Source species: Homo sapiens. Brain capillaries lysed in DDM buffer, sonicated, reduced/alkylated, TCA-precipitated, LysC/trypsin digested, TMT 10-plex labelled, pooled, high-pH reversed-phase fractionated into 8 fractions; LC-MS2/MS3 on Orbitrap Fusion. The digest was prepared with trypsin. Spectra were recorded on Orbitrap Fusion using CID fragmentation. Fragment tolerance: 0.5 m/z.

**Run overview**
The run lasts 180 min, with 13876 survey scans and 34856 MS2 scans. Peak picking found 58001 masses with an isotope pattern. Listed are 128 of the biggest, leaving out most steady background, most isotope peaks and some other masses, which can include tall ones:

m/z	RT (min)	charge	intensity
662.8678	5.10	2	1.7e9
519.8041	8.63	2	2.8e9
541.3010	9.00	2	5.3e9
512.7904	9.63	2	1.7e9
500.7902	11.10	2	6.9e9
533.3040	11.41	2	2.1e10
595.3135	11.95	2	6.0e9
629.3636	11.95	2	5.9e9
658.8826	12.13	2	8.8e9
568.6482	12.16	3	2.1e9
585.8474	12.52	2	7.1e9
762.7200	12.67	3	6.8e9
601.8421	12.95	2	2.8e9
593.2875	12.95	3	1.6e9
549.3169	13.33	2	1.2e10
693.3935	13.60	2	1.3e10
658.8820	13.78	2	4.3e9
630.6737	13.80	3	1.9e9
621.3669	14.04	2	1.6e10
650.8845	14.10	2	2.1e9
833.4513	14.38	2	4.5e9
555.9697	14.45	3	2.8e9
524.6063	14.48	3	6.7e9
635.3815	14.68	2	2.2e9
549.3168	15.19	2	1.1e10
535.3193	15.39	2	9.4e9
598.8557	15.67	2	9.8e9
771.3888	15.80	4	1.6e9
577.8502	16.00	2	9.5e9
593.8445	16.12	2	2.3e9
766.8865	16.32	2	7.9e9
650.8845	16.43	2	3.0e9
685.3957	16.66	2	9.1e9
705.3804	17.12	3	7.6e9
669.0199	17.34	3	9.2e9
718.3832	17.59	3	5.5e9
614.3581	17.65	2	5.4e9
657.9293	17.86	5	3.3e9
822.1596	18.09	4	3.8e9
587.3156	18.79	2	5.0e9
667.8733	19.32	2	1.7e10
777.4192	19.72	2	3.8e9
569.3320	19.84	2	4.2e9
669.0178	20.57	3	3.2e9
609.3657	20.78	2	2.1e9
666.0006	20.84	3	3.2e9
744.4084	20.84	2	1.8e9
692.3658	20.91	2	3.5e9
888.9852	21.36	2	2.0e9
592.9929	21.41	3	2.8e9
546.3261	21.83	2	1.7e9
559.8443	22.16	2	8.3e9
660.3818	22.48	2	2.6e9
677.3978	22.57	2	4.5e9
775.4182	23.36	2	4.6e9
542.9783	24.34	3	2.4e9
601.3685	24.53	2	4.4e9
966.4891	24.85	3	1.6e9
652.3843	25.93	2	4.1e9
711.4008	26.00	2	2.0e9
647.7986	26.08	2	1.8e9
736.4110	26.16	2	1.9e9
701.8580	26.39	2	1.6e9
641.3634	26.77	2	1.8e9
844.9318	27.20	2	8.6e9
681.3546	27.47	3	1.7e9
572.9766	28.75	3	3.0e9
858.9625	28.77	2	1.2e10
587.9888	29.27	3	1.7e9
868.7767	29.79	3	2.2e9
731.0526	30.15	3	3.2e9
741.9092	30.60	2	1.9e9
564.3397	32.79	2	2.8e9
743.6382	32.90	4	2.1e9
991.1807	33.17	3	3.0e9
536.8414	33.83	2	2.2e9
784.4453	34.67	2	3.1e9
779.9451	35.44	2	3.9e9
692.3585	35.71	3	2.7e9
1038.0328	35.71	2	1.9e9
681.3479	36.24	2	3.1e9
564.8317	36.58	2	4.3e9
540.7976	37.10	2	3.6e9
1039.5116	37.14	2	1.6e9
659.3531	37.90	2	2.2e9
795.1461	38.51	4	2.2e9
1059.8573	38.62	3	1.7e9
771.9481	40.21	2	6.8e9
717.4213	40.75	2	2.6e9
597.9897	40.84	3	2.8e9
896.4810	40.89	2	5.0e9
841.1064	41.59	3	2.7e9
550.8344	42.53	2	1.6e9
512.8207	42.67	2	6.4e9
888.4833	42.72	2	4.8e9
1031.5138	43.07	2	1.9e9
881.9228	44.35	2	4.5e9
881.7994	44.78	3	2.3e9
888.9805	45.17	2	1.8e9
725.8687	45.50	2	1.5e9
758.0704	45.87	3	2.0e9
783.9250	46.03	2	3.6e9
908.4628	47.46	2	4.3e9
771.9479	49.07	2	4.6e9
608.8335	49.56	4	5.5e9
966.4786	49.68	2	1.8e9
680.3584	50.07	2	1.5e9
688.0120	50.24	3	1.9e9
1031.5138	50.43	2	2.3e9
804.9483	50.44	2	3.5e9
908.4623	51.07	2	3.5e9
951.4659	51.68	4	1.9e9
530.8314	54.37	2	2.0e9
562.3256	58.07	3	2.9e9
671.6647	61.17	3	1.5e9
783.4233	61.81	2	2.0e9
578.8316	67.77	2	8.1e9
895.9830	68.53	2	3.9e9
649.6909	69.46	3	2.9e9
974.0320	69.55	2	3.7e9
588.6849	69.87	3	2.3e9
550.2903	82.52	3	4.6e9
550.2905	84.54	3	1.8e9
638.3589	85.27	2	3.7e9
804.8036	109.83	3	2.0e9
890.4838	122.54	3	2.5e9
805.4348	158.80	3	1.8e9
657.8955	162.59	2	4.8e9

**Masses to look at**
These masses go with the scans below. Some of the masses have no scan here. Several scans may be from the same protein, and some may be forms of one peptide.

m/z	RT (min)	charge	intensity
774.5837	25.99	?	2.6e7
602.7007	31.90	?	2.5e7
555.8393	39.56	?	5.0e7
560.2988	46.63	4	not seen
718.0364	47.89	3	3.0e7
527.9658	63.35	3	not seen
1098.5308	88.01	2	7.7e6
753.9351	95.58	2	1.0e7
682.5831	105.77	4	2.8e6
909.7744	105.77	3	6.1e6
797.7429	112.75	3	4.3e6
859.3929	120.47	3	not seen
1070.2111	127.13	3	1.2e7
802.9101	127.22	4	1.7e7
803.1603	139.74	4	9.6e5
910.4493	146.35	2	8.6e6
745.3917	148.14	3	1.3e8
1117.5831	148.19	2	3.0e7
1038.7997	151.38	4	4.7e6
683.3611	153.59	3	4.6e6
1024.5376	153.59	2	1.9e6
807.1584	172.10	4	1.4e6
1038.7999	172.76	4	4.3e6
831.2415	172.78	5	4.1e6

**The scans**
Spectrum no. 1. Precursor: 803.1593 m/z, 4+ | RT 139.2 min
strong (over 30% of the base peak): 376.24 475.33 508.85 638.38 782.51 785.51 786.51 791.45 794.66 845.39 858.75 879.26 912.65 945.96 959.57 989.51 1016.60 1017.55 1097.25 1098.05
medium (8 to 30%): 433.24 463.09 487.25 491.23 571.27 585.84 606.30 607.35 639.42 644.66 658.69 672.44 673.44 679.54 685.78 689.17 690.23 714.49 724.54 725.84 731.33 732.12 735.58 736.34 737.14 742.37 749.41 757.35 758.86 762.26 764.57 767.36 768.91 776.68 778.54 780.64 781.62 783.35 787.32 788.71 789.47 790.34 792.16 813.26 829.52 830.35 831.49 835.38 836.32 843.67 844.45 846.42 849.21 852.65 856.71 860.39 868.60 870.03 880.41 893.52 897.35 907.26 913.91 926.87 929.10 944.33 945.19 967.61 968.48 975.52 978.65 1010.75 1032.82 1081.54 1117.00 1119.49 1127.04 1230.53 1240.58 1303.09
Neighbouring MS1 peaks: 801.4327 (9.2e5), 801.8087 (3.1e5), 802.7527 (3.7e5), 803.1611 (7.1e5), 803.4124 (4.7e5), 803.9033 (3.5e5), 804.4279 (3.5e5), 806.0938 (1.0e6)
Leading candidate: [+229.1629]-AYHEQLSVAEITNAC[+57.0215]FEPANQMVK[+229.1629] via the M+1 peak - favoured; else [+229.1629]-AYHEQLSVAEITN[+0.9840]AC[+57.0215]FEPANQMVK[+229.1629] - outside chance; else [+229.1629]-AYHEQ[+0.9840]LSVAEITNAC[+57.0215]FEPANQMVK[+229.1629] - outside chance
Fragment assignments, assuming the first: y1 at 376.24 | y2 at 475.33 | y7 2+ at 508.85 | y3 at 606.30 | b10 2+ at 679.54 | b12 2+ at 786.51 | b13 2+ at 843.67 | y13 2+ or b14-H2O 2+ at 870.03 | b14 2+ at 879.26 | y7 at 1016.60 | y7 iso1 at 1017.55 | b16 2+ at 1032.82 | b17 2+ at 1097.25 | y18 2+ at 1119.49

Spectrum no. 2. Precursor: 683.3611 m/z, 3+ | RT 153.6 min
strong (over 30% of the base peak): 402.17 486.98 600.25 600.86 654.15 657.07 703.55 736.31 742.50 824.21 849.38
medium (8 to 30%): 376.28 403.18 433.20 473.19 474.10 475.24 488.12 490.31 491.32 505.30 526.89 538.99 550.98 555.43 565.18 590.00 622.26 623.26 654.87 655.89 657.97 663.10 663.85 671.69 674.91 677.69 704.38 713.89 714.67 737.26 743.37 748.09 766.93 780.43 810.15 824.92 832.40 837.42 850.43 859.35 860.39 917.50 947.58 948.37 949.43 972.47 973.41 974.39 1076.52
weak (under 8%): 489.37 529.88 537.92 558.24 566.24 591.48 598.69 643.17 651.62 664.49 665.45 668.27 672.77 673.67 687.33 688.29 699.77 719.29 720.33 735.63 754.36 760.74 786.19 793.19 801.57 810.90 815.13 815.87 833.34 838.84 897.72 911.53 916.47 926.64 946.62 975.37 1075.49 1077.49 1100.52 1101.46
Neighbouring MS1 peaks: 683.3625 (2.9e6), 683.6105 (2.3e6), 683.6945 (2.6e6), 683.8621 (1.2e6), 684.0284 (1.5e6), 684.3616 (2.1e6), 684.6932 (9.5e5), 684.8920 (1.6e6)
Leading candidate: [+229.1629]-EQSIGDIQVLNGYFVH - probable
Fragment assignments: y3 at 402.17 | y9 2+ at 538.99 | b8 2+ at 550.98 | y4 at 565.18 | b9 2+ at 600.25 | y5 at 622.26 | b10 2+ at 657.07 | b4 at 687.33 | b11 2+ at 713.89 | y6-NH3 at 719.29 | y6 at 736.31 | b12 2+ at 742.50 | b13 2+ at 824.21 | y7-NH3 at 832.40 | y7 at 849.38 | b6 at 859.35 | b6 iso1 at 860.39 | y8 at 948.37 | y8 iso1 at 949.43 | b7 at 972.47 | y9 at 1076.52 | y9 iso1 at 1077.49 | b8 at 1100.52

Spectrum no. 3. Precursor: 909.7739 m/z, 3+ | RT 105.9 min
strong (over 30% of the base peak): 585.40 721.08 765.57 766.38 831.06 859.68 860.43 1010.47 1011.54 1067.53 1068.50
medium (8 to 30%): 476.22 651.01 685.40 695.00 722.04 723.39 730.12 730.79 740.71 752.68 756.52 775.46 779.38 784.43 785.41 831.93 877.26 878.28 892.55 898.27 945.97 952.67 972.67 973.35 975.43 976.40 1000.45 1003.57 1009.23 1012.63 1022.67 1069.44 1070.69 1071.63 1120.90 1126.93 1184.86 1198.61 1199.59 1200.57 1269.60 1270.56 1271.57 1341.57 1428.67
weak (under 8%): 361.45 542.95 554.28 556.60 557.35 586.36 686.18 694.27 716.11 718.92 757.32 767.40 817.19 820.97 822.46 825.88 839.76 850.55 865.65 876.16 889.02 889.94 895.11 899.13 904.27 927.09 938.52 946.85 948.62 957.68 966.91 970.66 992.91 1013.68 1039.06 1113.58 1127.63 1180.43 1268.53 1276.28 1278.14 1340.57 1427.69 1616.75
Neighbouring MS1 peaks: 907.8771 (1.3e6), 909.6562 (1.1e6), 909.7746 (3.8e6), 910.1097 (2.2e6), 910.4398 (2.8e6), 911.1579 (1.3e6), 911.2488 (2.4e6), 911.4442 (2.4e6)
Leading candidate: [+229.1629]-MDGLEEAHGMSAAMGPEPVVQSVR - secure
Fragment assignments: b2 at 476.22 | b9 2+ at 585.40 | b10 2+ at 651.01 | b11 2+ at 694.27 | b12-H2O 2+ at 721.08 | b12 2+ at 730.12 | b13-H2O 2+ at 756.52 | b13 2+ at 765.57 | b5 at 775.46 | y7 at 784.43 | y7 iso1 at 785.41 | b14 2+ at 831.06 | b15 2+ at 859.68 | y17 2+ at 877.26 | b17 2+ at 972.67 | b7 at 975.43 | b7 iso1 at 976.40 | y9 at 1010.47 | y10 at 1067.53 | y22 2+ at 1126.93 | y11 at 1198.61 | y12 at 1269.60 | y12 iso1 at 1270.56 | y13 at 1340.57 | y14 at 1427.69

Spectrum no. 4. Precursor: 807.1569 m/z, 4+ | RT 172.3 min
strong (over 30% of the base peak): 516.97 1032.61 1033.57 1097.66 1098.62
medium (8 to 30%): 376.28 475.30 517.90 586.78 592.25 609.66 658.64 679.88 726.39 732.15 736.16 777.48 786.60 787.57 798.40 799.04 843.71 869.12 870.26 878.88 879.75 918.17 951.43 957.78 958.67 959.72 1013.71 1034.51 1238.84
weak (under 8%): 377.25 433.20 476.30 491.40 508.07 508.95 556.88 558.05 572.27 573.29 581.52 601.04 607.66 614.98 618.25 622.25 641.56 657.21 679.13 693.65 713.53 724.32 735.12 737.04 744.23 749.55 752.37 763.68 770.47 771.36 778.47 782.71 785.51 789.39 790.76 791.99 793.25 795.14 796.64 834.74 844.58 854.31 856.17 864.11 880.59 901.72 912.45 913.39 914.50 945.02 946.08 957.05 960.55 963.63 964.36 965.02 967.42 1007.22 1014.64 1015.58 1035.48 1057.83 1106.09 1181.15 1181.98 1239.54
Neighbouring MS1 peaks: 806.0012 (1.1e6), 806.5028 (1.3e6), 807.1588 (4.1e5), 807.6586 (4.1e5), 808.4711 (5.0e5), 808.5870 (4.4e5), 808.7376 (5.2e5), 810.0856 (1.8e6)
Leading candidate: [+229.1629]-AYHEQ[+0.9840]LSVAEITNAC[+57.0215]FEPANQM[+15.9949]VK[+229.1629] - uncertain; else [+229.1629]-AYHEQLSVAEITNAC[+57.0215]FEPANQM[+15.9949]VK[+229.1629] via the M+1 peak - outside chance; else [+229.1629]-AYHEQLSVAEITN[+0.9840]AC[+57.0215]FEPANQM[+15.9949]VK[+229.1629] - outside chance
Fragment assignments, assuming the first: y1 at 376.28 | y1 iso1 at 377.25 | y2 at 475.30 | y2 iso1 at 476.30 | y7 2+ at 516.97 | b10 2+ at 679.88 | b14 2+ at 879.75 | b15 2+ at 959.72 | y7 at 1032.61 | b17 2+ at 1097.66 | b20 2+ at 1238.84

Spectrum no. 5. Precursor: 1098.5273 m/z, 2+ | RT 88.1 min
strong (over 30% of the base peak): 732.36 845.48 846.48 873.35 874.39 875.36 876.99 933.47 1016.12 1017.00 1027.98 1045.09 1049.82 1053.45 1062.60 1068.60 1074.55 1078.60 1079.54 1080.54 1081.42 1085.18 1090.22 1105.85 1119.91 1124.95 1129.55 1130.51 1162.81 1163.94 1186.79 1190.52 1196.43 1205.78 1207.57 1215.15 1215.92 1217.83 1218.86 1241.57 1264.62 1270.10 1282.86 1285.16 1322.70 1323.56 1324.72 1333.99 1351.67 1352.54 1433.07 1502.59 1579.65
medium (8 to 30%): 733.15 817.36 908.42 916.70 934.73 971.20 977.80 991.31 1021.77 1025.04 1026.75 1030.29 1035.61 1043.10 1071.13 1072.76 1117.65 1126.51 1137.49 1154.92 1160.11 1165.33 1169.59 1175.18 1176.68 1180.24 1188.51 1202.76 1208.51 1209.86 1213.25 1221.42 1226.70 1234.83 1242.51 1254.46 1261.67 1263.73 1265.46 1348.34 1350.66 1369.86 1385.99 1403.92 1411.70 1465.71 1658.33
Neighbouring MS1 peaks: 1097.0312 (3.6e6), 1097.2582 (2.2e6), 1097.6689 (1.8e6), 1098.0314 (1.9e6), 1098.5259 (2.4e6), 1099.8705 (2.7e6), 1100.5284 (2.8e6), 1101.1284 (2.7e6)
Leading candidate: no confident match

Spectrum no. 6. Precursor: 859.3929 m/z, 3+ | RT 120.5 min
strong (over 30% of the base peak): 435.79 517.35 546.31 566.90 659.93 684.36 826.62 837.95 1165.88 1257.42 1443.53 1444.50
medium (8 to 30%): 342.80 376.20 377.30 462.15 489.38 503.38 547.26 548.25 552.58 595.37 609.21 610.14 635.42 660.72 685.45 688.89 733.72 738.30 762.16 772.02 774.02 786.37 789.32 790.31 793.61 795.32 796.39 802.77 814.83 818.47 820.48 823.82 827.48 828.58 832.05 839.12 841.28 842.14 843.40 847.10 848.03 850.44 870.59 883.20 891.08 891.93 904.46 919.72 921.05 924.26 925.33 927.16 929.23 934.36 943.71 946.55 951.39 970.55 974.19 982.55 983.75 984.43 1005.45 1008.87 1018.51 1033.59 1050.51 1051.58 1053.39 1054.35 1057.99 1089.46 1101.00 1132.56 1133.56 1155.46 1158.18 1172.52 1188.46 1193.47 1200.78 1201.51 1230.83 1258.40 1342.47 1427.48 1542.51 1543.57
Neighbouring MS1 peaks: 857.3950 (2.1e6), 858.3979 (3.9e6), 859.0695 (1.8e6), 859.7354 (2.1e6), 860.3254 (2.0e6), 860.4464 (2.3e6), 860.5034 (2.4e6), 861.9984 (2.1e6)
Leading candidate: not identified

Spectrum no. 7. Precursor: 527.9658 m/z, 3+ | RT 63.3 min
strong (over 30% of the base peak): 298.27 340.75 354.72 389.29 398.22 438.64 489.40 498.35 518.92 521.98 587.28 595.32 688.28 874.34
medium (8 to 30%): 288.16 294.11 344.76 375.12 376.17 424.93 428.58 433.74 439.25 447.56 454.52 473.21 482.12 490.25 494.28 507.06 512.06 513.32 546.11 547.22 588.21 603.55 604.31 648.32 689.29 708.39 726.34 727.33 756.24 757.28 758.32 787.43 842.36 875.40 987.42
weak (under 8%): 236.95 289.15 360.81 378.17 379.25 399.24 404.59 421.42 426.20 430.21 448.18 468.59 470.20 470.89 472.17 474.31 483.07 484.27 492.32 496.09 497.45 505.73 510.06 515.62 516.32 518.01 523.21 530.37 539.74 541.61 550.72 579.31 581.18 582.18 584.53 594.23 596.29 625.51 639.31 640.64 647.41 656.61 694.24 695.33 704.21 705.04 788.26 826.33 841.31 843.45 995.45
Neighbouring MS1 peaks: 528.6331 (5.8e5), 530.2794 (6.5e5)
Leading candidate: [+229.1629]-DHLISVTPDSIR - secure
Fragment assignments: y2 at 288.16 | y5 2+ at 294.11 | b3 2+ at 298.27 | y6 2+ at 344.76 | b4 2+ at 354.72 | y3 at 375.12 | b5 2+ at 398.22 | b6-H2O 2+ at 438.64 | b6 2+ at 447.56 | y4-H2O at 472.17 | y4-NH3 at 473.21 | y4-NH3 iso1 at 474.31 | b2 at 482.12 | b2 iso1 at 483.07 | b7-H2O 2+ at 489.40 | y9 2+ at 494.28 | b7 2+ at 498.35 | precursor-H2O 3+ at 521.98 | b8 2+ at 547.22 | y10 2+ at 550.72 | y5 at 587.28 | y5 iso1 at 588.21 | b3 at 595.32 | b3 iso1 at 596.29 | b9 2+ at 604.31 | b10 2+ at 648.32 | y6 at 688.28 | y6 iso1 at 689.29 | b4 at 708.39 | y7 at 787.43 | y7 iso1 at 788.26 | y8 at 874.34 | y8 iso1 at 875.40 | y9 at 987.42 | b7 at 995.45

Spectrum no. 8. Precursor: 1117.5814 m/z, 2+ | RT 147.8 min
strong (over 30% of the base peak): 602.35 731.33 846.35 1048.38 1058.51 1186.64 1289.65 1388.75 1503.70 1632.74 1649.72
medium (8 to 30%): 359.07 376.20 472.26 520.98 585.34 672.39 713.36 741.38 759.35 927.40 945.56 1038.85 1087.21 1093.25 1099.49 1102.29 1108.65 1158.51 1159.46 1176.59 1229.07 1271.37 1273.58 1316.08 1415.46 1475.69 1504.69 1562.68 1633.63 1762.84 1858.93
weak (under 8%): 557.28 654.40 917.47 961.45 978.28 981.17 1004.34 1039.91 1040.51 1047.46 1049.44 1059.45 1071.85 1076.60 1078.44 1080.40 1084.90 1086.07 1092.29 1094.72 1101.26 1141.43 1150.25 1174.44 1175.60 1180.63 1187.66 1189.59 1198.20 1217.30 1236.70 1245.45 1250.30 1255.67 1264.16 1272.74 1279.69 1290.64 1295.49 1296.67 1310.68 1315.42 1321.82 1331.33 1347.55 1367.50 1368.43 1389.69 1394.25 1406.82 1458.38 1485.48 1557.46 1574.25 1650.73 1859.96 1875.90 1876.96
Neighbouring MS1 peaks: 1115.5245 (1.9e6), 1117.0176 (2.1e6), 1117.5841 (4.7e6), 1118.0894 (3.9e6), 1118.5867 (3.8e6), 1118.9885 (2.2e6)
Leading candidate: [+229.1629]-ELLSSWLQSDDEPEK[+229.1629] - secure
Fragment assignments: b1 at 359.07 | y1 at 376.20 | b2 at 472.26 | a3 at 557.28 | b3 at 585.34 | y3 at 602.35 | b4-H2O at 654.40 | b4 at 672.39 | y4-H2O at 713.36 | y4 at 731.33 | b5-H2O at 741.38 | b5 at 759.35 | y5 at 846.35 | a6 at 917.47 | b6-H2O at 927.40 | b6 at 945.56 | y6 at 961.45 | b7-H2O at 1040.51 | y7 at 1048.38 | y7 iso1 at 1049.44 | b7 at 1058.51 | b7 iso1 at 1059.45 | precursor-H2O 2+ at 1108.65 | y8-H2O at 1158.51 | y8-NH3 at 1159.46 | y8 at 1176.59 | b8 at 1186.64 | b8 iso1 at 1187.66 | b9-H2O at 1255.67 | b9 at 1273.58 | y9 at 1289.65 | y9 iso1 at 1290.64 | b10 at 1388.75 | b10 iso1 at 1389.69 | y10 at 1475.69 | b11 at 1503.70 | b11 iso1 at 1504.69 | y11 at 1562.68 | b12 at 1632.74 | b12 iso1 at 1633.63 | y12 at 1649.72 | y12 iso1 at 1650.73 | y13 at 1762.84 | b14 or y14-NH3 at 1858.93 | y14 at 1875.90 | y14 iso1 at 1876.96

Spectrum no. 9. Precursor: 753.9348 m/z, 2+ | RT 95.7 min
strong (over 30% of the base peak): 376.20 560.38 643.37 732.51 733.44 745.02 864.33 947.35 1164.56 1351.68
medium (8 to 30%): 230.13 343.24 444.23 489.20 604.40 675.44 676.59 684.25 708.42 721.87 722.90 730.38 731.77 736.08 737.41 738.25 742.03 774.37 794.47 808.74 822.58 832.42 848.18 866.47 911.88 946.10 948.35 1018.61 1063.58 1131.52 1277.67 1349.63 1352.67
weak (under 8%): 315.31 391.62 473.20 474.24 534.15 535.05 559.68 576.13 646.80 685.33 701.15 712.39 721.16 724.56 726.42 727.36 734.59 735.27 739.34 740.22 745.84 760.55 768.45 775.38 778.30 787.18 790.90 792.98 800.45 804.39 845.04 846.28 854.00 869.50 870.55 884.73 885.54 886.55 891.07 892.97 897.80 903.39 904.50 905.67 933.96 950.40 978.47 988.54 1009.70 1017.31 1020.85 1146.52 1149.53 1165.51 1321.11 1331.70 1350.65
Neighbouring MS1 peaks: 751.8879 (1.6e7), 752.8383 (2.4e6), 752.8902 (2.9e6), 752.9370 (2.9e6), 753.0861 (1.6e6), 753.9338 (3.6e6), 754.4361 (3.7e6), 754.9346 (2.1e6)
Leading candidate: [+229.1629]-LTC[+57.0215]EVDALK[+229.1629] - secure
Fragment assignments: a1 at 315.31 | b1 at 343.24 | y1 at 376.20 | b2 at 444.23 | y2 at 489.20 | y3 at 560.38 | b3 at 604.40 | y4 at 675.44 | y4 iso1 at 676.59 | precursor-H2O 2+ at 745.02 | y5 at 774.37 | y5 iso1 at 775.38 | a5 at 804.39 | b5 at 832.42 | y6-NH3 at 886.55 | b6 at 947.35 | b6 iso1 at 948.35 | b7 at 1018.61 | y7 at 1063.58 | b8 at 1131.52 | y8-H2O at 1146.52 | y8 at 1164.56 | y8 iso1 at 1165.51

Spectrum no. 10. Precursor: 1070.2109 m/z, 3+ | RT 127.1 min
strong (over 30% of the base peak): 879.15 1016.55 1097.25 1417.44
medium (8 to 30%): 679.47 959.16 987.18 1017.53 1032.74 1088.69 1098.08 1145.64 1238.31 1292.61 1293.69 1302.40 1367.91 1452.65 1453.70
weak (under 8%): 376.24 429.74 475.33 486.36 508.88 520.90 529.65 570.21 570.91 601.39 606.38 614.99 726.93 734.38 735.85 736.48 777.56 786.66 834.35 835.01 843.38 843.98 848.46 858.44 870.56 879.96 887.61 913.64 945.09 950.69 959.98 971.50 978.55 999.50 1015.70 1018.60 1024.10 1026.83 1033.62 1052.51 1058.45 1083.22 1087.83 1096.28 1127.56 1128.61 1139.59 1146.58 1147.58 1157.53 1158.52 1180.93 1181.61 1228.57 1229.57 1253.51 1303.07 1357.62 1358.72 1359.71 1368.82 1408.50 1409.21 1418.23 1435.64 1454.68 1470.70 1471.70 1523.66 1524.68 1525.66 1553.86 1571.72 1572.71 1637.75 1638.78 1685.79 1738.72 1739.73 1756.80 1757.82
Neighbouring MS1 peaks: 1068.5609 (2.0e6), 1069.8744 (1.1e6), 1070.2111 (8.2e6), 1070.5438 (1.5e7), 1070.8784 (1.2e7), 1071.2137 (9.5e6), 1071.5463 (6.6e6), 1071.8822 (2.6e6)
Leading candidate: [+229.1629]-AYHEQLSVAEITNAC[+57.0215]FEPANQMVK[+229.1629] - secure
Fragment assignments: y1 at 376.24 | b5 2+ at 429.74 | y2 at 475.33 | y7 2+ at 508.88 | y3 at 606.38 | b10 2+ at 679.47 | y4 at 734.38 | b11 2+ at 735.85 | b13 2+ at 843.38 | y5 at 848.46 | b14 2+ at 879.15 | b15 2+ at 959.16 | b6 at 971.50 | y7-NH3 at 999.50 | y7 at 1016.55 | y7 iso1 at 1017.53 | b16 2+ at 1032.74 | b7 at 1058.45 | b17-NH3 2+ at 1088.69 | b17 2+ at 1097.25 | y8-H2O at 1127.56 | y8-H2O iso1 at 1128.61 | b8-H2O at 1139.59 | y8 or b18 2+ at 1145.64 | b8 at 1157.53 | b8 iso1 at 1158.52 | b9 at 1228.57 | b9 iso1 at 1229.57 | b20 2+ at 1238.31 | y9 at 1292.61 | y9 iso1 at 1293.69 | b21 2+ at 1302.40 | b10 at 1357.62 | b10 iso1 at 1358.72 | b22 2+ at 1367.91 | b23 2+ at 1417.44 | y10 at 1452.65 | b11 at 1470.70 | b11 iso1 at 1471.70 | y11 at 1523.66 | y11 iso1 at 1524.68 | b12 at 1571.72 | b12 iso1 at 1572.71 | y12 at 1637.75 | y12 iso1 at 1638.78 | b13 at 1685.79 | y13 at 1738.72 | y13 iso1 at 1739.73 | b14 at 1756.80 | b14 iso1 at 1757.82

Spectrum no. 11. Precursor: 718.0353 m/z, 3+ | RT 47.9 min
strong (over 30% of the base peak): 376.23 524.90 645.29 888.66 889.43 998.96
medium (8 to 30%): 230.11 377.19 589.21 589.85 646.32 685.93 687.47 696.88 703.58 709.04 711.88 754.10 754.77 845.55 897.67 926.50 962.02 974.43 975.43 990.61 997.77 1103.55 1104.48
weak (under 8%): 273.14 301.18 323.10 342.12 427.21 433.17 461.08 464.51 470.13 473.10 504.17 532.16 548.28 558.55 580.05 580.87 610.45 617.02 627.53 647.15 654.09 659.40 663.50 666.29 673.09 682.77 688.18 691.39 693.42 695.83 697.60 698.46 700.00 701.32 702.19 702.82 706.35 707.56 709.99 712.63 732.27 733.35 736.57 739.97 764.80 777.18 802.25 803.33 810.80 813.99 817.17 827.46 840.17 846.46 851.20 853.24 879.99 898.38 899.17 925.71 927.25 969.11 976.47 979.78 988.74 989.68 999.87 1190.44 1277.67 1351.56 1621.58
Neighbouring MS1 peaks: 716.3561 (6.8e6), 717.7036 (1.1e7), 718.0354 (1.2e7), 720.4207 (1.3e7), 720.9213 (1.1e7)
Leading candidate: [+229.1629]-AC[+57.0215]ALSIEESC[+57.0215]RPGDK[+229.1629] via the M+1 peak - probable
Fragment assignments: a1 at 273.14 | b1 at 301.18 | y1 at 376.23 | y1 iso1 at 377.19 | a2 at 433.17 | a3 at 504.17 | y7 2+ at 524.90 | b3 at 532.16 | y3 at 548.28 | y8 2+ at 589.21 | y4 or b4 at 645.29 | precursor-H2O 3+ at 711.88 | b5 at 732.27 | y11 2+ or b11 2+ at 754.10 | b6-H2O at 827.46 | b6 at 845.55 | b14 2+ at 888.66 | b7 at 974.43 | b7 iso1 at 975.43 | b8 at 1103.55 | b8 iso1 at 1104.48 | b9 at 1190.44

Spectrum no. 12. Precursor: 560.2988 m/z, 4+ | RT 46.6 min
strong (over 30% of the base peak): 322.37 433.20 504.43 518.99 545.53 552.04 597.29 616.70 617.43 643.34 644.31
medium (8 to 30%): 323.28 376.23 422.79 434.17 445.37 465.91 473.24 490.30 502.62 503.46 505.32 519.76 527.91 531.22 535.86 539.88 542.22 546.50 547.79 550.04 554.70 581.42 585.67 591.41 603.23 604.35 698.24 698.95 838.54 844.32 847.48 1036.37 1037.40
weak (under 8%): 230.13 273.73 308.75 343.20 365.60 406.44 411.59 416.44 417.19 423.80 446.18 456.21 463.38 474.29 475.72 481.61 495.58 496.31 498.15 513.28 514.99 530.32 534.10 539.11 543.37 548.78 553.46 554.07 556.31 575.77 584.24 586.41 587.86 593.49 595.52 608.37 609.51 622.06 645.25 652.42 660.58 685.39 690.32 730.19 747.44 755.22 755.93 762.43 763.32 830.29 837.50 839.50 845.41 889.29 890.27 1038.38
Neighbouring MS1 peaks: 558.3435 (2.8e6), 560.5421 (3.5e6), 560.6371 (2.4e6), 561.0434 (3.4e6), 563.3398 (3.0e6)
Leading candidate: [+229.1629]-EDAANNYARGHYTIGK[+229.1629] - secure
Fragment assignments: y1 at 376.23 | y2 at 433.20 | y2 iso1 at 434.17 | y10 3+ at 465.91 | b8 2+ at 539.88 | b3 at 545.53 | y9 2+ at 616.70 | y10 2+ at 698.24 | b6 at 844.32 | b6 iso1 at 845.41

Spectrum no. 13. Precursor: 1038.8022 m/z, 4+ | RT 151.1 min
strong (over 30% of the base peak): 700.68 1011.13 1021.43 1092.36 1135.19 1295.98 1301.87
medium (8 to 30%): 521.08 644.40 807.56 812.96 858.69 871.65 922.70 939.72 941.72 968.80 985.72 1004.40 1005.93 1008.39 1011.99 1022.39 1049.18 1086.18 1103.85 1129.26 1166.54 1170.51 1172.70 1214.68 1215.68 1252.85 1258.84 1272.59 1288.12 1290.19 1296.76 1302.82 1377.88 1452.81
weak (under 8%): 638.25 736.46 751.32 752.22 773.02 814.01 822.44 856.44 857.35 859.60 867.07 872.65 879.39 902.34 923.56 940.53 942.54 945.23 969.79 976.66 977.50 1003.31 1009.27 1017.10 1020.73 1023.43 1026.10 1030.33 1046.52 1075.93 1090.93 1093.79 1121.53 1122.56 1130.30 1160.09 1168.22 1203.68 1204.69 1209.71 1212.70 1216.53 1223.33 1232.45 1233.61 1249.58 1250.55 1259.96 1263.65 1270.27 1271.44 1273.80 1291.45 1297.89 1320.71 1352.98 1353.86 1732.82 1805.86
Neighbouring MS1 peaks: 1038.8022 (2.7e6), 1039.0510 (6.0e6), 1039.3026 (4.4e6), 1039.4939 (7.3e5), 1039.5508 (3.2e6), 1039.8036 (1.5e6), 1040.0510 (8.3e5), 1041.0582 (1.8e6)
Leading candidate: LHEEEIQELQAQIQEQHVQIDVDVSK[+229.1629]PDLTAALR - secure
Fragment assignments: b5 at 638.25 | y6 at 644.40 | y11 2+ at 700.68 | b6 at 751.32 | y13 2+ at 807.56 | y8 at 856.44 | y8 iso1 at 857.35 | b7 at 879.39 | y24 3+ at 968.80 | y16 2+ at 985.72 | b8 at 1008.39 | y25 3+ at 1011.13 | y26 3+ at 1049.18 | b18 2+ or y27 3+ at 1092.36 | y18 2+ at 1103.85 | b9 at 1121.53 | b28 3+ at 1170.51 | y29 3+ at 1172.70 | b20 2+ at 1212.70 | y30 3+ at 1215.68 | b10 at 1249.58 | b21 2+ at 1270.27 | y21 2+ at 1295.98 | b11 at 1320.71 | y22 2+ at 1352.98

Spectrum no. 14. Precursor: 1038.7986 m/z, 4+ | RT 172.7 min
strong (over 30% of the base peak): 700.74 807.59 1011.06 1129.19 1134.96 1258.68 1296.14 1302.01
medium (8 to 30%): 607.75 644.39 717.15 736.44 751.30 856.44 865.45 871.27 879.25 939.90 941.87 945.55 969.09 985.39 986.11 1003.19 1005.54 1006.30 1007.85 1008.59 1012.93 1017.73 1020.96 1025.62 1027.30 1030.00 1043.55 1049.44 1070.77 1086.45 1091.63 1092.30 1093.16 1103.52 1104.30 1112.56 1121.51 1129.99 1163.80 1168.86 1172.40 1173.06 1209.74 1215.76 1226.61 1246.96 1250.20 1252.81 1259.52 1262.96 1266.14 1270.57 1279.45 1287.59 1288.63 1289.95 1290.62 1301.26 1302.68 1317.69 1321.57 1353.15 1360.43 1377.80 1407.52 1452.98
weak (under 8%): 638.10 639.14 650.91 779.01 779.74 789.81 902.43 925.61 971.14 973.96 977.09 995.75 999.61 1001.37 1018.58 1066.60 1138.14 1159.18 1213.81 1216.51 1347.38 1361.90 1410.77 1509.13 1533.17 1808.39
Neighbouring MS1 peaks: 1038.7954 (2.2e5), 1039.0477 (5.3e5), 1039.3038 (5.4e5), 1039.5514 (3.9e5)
Same precursor as scan 13, but 22 min later. Shared peaks include that scan's b9, b21 2+, y6, y8, y11 2+, y13 2+, y21 2+ and y22 2+.
Leading candidate: LHEEEIQELQAQIQEQHVQIDVDVSK[+229.1629]PDLTAALR - secure
Fragment assignments: b5 at 638.10 | y6 at 644.39 | y10 2+ at 650.91 | y11 2+ at 700.74 | b6 at 751.30 | y19 3+ at 779.01 | y13 2+ at 807.59 | y8 at 856.44 | b7 at 879.25 | y22 3+ at 902.43 | b16 2+ at 973.96 | b8 at 1008.59 | b18 2+ or y27 3+ at 1092.30 | b9-H2O or y18 2+ at 1103.52 | b9 at 1121.51 | y28 3+ at 1134.96 | y9 at 1213.81 | y31 3+ at 1258.68 | b21 2+ at 1270.57 | y21 2+ at 1296.14 | b11-H2O at 1302.68 | y33 3+ at 1347.38 | y22 2+ at 1353.15

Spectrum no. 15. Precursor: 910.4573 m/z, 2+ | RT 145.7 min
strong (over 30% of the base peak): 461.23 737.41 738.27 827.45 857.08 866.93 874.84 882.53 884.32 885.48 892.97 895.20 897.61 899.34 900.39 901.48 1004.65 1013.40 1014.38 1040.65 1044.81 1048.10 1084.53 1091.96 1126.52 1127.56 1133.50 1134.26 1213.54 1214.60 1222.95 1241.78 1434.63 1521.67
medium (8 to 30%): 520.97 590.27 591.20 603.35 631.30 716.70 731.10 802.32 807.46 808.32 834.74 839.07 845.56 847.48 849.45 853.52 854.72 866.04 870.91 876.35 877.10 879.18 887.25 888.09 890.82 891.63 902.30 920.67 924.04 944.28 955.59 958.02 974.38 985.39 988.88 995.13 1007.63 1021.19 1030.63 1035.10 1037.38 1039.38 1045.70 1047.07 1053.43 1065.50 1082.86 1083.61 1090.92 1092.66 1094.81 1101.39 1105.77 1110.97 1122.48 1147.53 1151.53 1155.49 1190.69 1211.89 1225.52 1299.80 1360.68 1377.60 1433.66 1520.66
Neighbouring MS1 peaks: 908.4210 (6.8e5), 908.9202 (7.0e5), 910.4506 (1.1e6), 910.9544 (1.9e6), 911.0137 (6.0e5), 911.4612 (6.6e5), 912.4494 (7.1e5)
Leading candidate: no confident match

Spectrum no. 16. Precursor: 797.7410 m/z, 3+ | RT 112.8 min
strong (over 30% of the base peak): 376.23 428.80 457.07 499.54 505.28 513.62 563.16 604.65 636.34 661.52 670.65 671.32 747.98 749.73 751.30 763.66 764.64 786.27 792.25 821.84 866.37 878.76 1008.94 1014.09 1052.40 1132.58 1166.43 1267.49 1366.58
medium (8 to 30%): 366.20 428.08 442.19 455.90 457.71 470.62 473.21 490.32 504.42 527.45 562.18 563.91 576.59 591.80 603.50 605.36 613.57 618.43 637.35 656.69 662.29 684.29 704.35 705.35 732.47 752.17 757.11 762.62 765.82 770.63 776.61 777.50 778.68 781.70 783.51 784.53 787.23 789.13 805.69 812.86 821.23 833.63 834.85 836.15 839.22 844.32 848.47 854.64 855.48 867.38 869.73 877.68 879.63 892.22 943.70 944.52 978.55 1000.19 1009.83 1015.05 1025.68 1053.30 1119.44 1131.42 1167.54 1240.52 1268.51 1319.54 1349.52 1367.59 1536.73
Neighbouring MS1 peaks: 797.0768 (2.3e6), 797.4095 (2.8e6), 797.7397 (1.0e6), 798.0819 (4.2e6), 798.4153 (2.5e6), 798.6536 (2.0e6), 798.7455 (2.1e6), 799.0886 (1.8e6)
Leading candidate: [+229.1629]-YPIEHGVVTNWDDMEK[+229.1629] - secure
Fragment assignments: y1 at 376.23 | b2 at 490.32 | y2 at 505.28 | b8 2+ at 563.16 | b9 2+ at 613.57 | y3 at 636.34 | y3 iso1 at 637.35 | b10 2+ at 670.65 | y9 2+ at 684.29 | a4 at 704.35 | b4 at 732.47 | y4 at 751.30 | y4 iso1 at 752.17 | b11 2+ at 763.66 | y5 at 866.37 | y5 iso1 at 867.38 | b13 2+ at 878.76 | y15 2+ at 1000.19 | b15 2+ at 1008.94 | y6 at 1052.40 | y6 iso1 at 1053.30 | y7 at 1166.43 | y7 iso1 at 1167.54 | y8 at 1267.49 | y8 iso1 at 1268.51 | y9-NH3 at 1349.52 | y9 at 1366.58 | y9 iso1 at 1367.59

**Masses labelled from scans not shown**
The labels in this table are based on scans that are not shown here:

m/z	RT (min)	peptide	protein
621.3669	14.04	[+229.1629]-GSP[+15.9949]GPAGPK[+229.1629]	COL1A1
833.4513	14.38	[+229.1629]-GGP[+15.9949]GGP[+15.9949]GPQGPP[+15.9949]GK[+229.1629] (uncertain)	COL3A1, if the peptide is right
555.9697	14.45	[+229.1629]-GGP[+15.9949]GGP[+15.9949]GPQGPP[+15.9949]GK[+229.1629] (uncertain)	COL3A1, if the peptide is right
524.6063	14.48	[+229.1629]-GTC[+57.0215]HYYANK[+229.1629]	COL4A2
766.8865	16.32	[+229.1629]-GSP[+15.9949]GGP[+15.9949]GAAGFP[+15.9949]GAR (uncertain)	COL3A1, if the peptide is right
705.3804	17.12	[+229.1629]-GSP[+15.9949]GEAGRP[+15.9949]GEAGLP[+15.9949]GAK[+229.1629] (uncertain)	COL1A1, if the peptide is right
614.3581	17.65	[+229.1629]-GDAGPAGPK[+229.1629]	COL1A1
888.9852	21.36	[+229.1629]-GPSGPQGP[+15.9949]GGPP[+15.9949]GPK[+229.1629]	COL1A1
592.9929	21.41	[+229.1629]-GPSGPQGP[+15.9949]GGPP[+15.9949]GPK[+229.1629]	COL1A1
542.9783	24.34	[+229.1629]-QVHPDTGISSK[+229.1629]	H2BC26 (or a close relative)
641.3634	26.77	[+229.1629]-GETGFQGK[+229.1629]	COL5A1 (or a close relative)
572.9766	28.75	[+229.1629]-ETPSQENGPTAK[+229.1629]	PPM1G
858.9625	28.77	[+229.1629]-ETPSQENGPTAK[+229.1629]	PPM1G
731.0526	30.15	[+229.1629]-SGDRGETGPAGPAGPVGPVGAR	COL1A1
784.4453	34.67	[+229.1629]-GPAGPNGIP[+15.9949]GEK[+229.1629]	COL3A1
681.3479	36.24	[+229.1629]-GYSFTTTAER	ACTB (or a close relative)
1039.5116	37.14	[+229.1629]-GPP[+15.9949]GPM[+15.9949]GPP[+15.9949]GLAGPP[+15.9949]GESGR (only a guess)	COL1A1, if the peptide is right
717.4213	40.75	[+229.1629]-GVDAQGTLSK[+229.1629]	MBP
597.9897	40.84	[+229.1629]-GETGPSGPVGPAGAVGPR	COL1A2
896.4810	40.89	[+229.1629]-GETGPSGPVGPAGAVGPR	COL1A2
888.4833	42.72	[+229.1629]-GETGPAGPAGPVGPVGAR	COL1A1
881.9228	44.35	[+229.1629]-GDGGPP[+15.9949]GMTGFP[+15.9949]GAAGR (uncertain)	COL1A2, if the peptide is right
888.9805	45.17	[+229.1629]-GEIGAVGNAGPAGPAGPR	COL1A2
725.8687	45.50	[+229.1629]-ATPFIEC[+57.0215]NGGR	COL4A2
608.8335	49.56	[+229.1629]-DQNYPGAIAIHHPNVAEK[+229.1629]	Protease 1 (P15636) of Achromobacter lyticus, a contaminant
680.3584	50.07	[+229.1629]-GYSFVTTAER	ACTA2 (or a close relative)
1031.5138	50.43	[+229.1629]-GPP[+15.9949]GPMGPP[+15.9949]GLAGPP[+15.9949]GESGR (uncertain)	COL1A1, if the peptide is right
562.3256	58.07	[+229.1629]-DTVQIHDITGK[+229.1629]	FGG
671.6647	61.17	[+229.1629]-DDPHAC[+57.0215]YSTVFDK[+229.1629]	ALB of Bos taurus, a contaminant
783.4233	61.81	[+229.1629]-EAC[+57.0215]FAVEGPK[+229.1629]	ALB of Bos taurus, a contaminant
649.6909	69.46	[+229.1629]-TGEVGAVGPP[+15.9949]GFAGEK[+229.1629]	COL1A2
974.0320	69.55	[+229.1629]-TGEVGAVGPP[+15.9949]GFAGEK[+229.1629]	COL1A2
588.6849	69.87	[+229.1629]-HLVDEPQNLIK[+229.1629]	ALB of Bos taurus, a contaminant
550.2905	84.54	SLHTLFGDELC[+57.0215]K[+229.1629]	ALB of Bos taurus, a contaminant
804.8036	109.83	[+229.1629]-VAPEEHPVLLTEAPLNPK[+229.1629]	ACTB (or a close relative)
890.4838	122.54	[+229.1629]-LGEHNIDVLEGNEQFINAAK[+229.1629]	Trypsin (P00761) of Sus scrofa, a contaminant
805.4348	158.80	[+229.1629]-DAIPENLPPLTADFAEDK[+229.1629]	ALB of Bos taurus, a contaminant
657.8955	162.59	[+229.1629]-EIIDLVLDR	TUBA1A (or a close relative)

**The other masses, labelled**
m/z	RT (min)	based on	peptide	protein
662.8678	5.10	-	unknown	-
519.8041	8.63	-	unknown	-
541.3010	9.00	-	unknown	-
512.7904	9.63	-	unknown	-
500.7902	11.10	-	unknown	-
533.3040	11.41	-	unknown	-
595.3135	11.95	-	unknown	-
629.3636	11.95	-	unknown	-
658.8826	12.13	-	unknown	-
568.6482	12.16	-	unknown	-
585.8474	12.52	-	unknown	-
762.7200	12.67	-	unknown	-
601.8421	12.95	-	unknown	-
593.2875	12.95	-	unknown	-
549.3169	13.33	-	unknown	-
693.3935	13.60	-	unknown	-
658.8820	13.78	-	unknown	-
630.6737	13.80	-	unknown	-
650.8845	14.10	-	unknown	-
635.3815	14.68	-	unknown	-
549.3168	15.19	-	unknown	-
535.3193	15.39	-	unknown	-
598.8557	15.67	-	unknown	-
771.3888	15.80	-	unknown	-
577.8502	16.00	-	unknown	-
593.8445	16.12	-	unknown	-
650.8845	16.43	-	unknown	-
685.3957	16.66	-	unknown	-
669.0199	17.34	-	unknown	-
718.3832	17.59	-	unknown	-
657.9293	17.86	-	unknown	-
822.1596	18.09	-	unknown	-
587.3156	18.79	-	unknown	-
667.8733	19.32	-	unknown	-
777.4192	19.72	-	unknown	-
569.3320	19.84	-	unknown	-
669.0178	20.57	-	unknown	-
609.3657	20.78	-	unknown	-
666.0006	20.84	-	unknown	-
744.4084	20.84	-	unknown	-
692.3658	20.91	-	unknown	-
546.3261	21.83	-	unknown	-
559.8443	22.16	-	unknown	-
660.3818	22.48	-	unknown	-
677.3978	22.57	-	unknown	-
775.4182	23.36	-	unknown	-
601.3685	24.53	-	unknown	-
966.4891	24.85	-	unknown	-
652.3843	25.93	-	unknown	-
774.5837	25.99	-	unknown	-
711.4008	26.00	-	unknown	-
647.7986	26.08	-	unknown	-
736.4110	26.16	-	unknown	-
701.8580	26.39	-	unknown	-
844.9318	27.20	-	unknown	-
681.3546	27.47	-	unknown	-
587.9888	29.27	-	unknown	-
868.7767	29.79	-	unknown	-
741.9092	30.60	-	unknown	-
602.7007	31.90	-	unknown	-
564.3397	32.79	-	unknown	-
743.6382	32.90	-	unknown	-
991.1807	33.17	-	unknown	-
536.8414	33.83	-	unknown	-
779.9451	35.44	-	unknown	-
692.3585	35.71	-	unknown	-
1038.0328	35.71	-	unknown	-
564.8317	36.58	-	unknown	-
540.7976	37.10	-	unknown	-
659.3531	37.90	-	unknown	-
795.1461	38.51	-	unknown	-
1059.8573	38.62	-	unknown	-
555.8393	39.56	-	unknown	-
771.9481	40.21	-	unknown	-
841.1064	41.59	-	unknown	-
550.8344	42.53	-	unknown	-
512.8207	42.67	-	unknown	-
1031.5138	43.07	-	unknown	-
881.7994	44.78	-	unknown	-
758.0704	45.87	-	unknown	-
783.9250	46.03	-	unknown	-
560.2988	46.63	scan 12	[+229.1629]-EDAANNYARGHYTIGK[+229.1629]	TUBA1A (or a close relative)
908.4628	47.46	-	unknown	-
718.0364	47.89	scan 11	[+229.1629]-AC[+57.0215]ALSIEESC[+57.0215]RPGDK[+229.1629] via the M+1 peak	SDHA
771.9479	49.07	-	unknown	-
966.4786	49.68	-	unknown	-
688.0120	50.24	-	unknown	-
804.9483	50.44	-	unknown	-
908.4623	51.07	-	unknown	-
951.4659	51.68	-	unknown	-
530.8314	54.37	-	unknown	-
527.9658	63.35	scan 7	[+229.1629]-DHLISVTPDSIR	ITIH5
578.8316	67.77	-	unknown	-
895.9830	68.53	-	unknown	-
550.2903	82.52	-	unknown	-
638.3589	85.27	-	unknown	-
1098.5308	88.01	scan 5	unknown	-
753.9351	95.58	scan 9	[+229.1629]-LTC[+57.0215]EVDALK[+229.1629]	VIM
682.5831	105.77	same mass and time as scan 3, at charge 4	[+229.1629]-MDGLEEAHGMSAAMGPEPVVQSVR	ITIH5
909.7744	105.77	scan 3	[+229.1629]-MDGLEEAHGMSAAMGPEPVVQSVR	ITIH5
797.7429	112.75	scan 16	[+229.1629]-YPIEHGVVTNWDDMEK[+229.1629]	ACTBL2
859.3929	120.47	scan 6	unknown	-
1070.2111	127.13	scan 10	[+229.1629]-AYHEQLSVAEITNAC[+57.0215]FEPANQMVK[+229.1629]	TUBA1A (or a close relative)
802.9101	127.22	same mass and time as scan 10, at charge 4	[+229.1629]-AYHEQLSVAEITNAC[+57.0215]FEPANQMVK[+229.1629]	TUBA1A (or a close relative)
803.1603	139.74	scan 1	[+229.1629]-AYHEQLSVAEITNAC[+57.0215]FEPANQMVK[+229.1629] via the M+1 peak (modification uncertain)	TUBA1A (or a close relative)
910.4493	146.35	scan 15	unknown	-
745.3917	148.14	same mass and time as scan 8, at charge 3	[+229.1629]-ELLSSWLQSDDEPEK[+229.1629]	ITIH5
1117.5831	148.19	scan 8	[+229.1629]-ELLSSWLQSDDEPEK[+229.1629]	ITIH5
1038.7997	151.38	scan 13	LHEEEIQELQAQIQEQHVQIDVDVSK[+229.1629]PDLTAALR	VIM
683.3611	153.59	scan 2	[+229.1629]-EQSIGDIQVLNGYFVH	ITIH5
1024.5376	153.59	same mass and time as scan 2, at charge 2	[+229.1629]-EQSIGDIQVLNGYFVH	ITIH5
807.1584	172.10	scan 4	[+229.1629]-AYHEQ[+0.9840]LSVAEITNAC[+57.0215]FEPANQM[+15.9949]VK[+229.1629] (modification uncertain)	TUBA1A (or a close relative)
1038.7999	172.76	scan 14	LHEEEIQELQAQIQEQHVQIDVDVSK[+229.1629]PDLTAALR	VIM
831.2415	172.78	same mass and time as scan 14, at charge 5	LHEEEIQELQAQIQEQHVQIDVDVSK[+229.1629]PDLTAALR	VIM

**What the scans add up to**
- Scans 1, 4, 10 and 12: 2 peptides of Tubulin alpha-1A chain (TUBA1A, Q71U36). These scans cover residues 97-112 and 281-304 of its 451 residues. Each could also come from a close relative.
- Scans 2, 3, 7 and 8: 4 peptides of Inter-alpha-trypsin inhibitor heavy chain H5 (ITIH5, Q86UX2). These scans cover residues 267-282, 345-356, 584-598 and 630-653 of its 942 residues.
- Scans 9, 13 and 14: 2 peptides of Vimentin (VIM, P08670). These scans cover residues 237-270 and 326-334 of its 466 residues.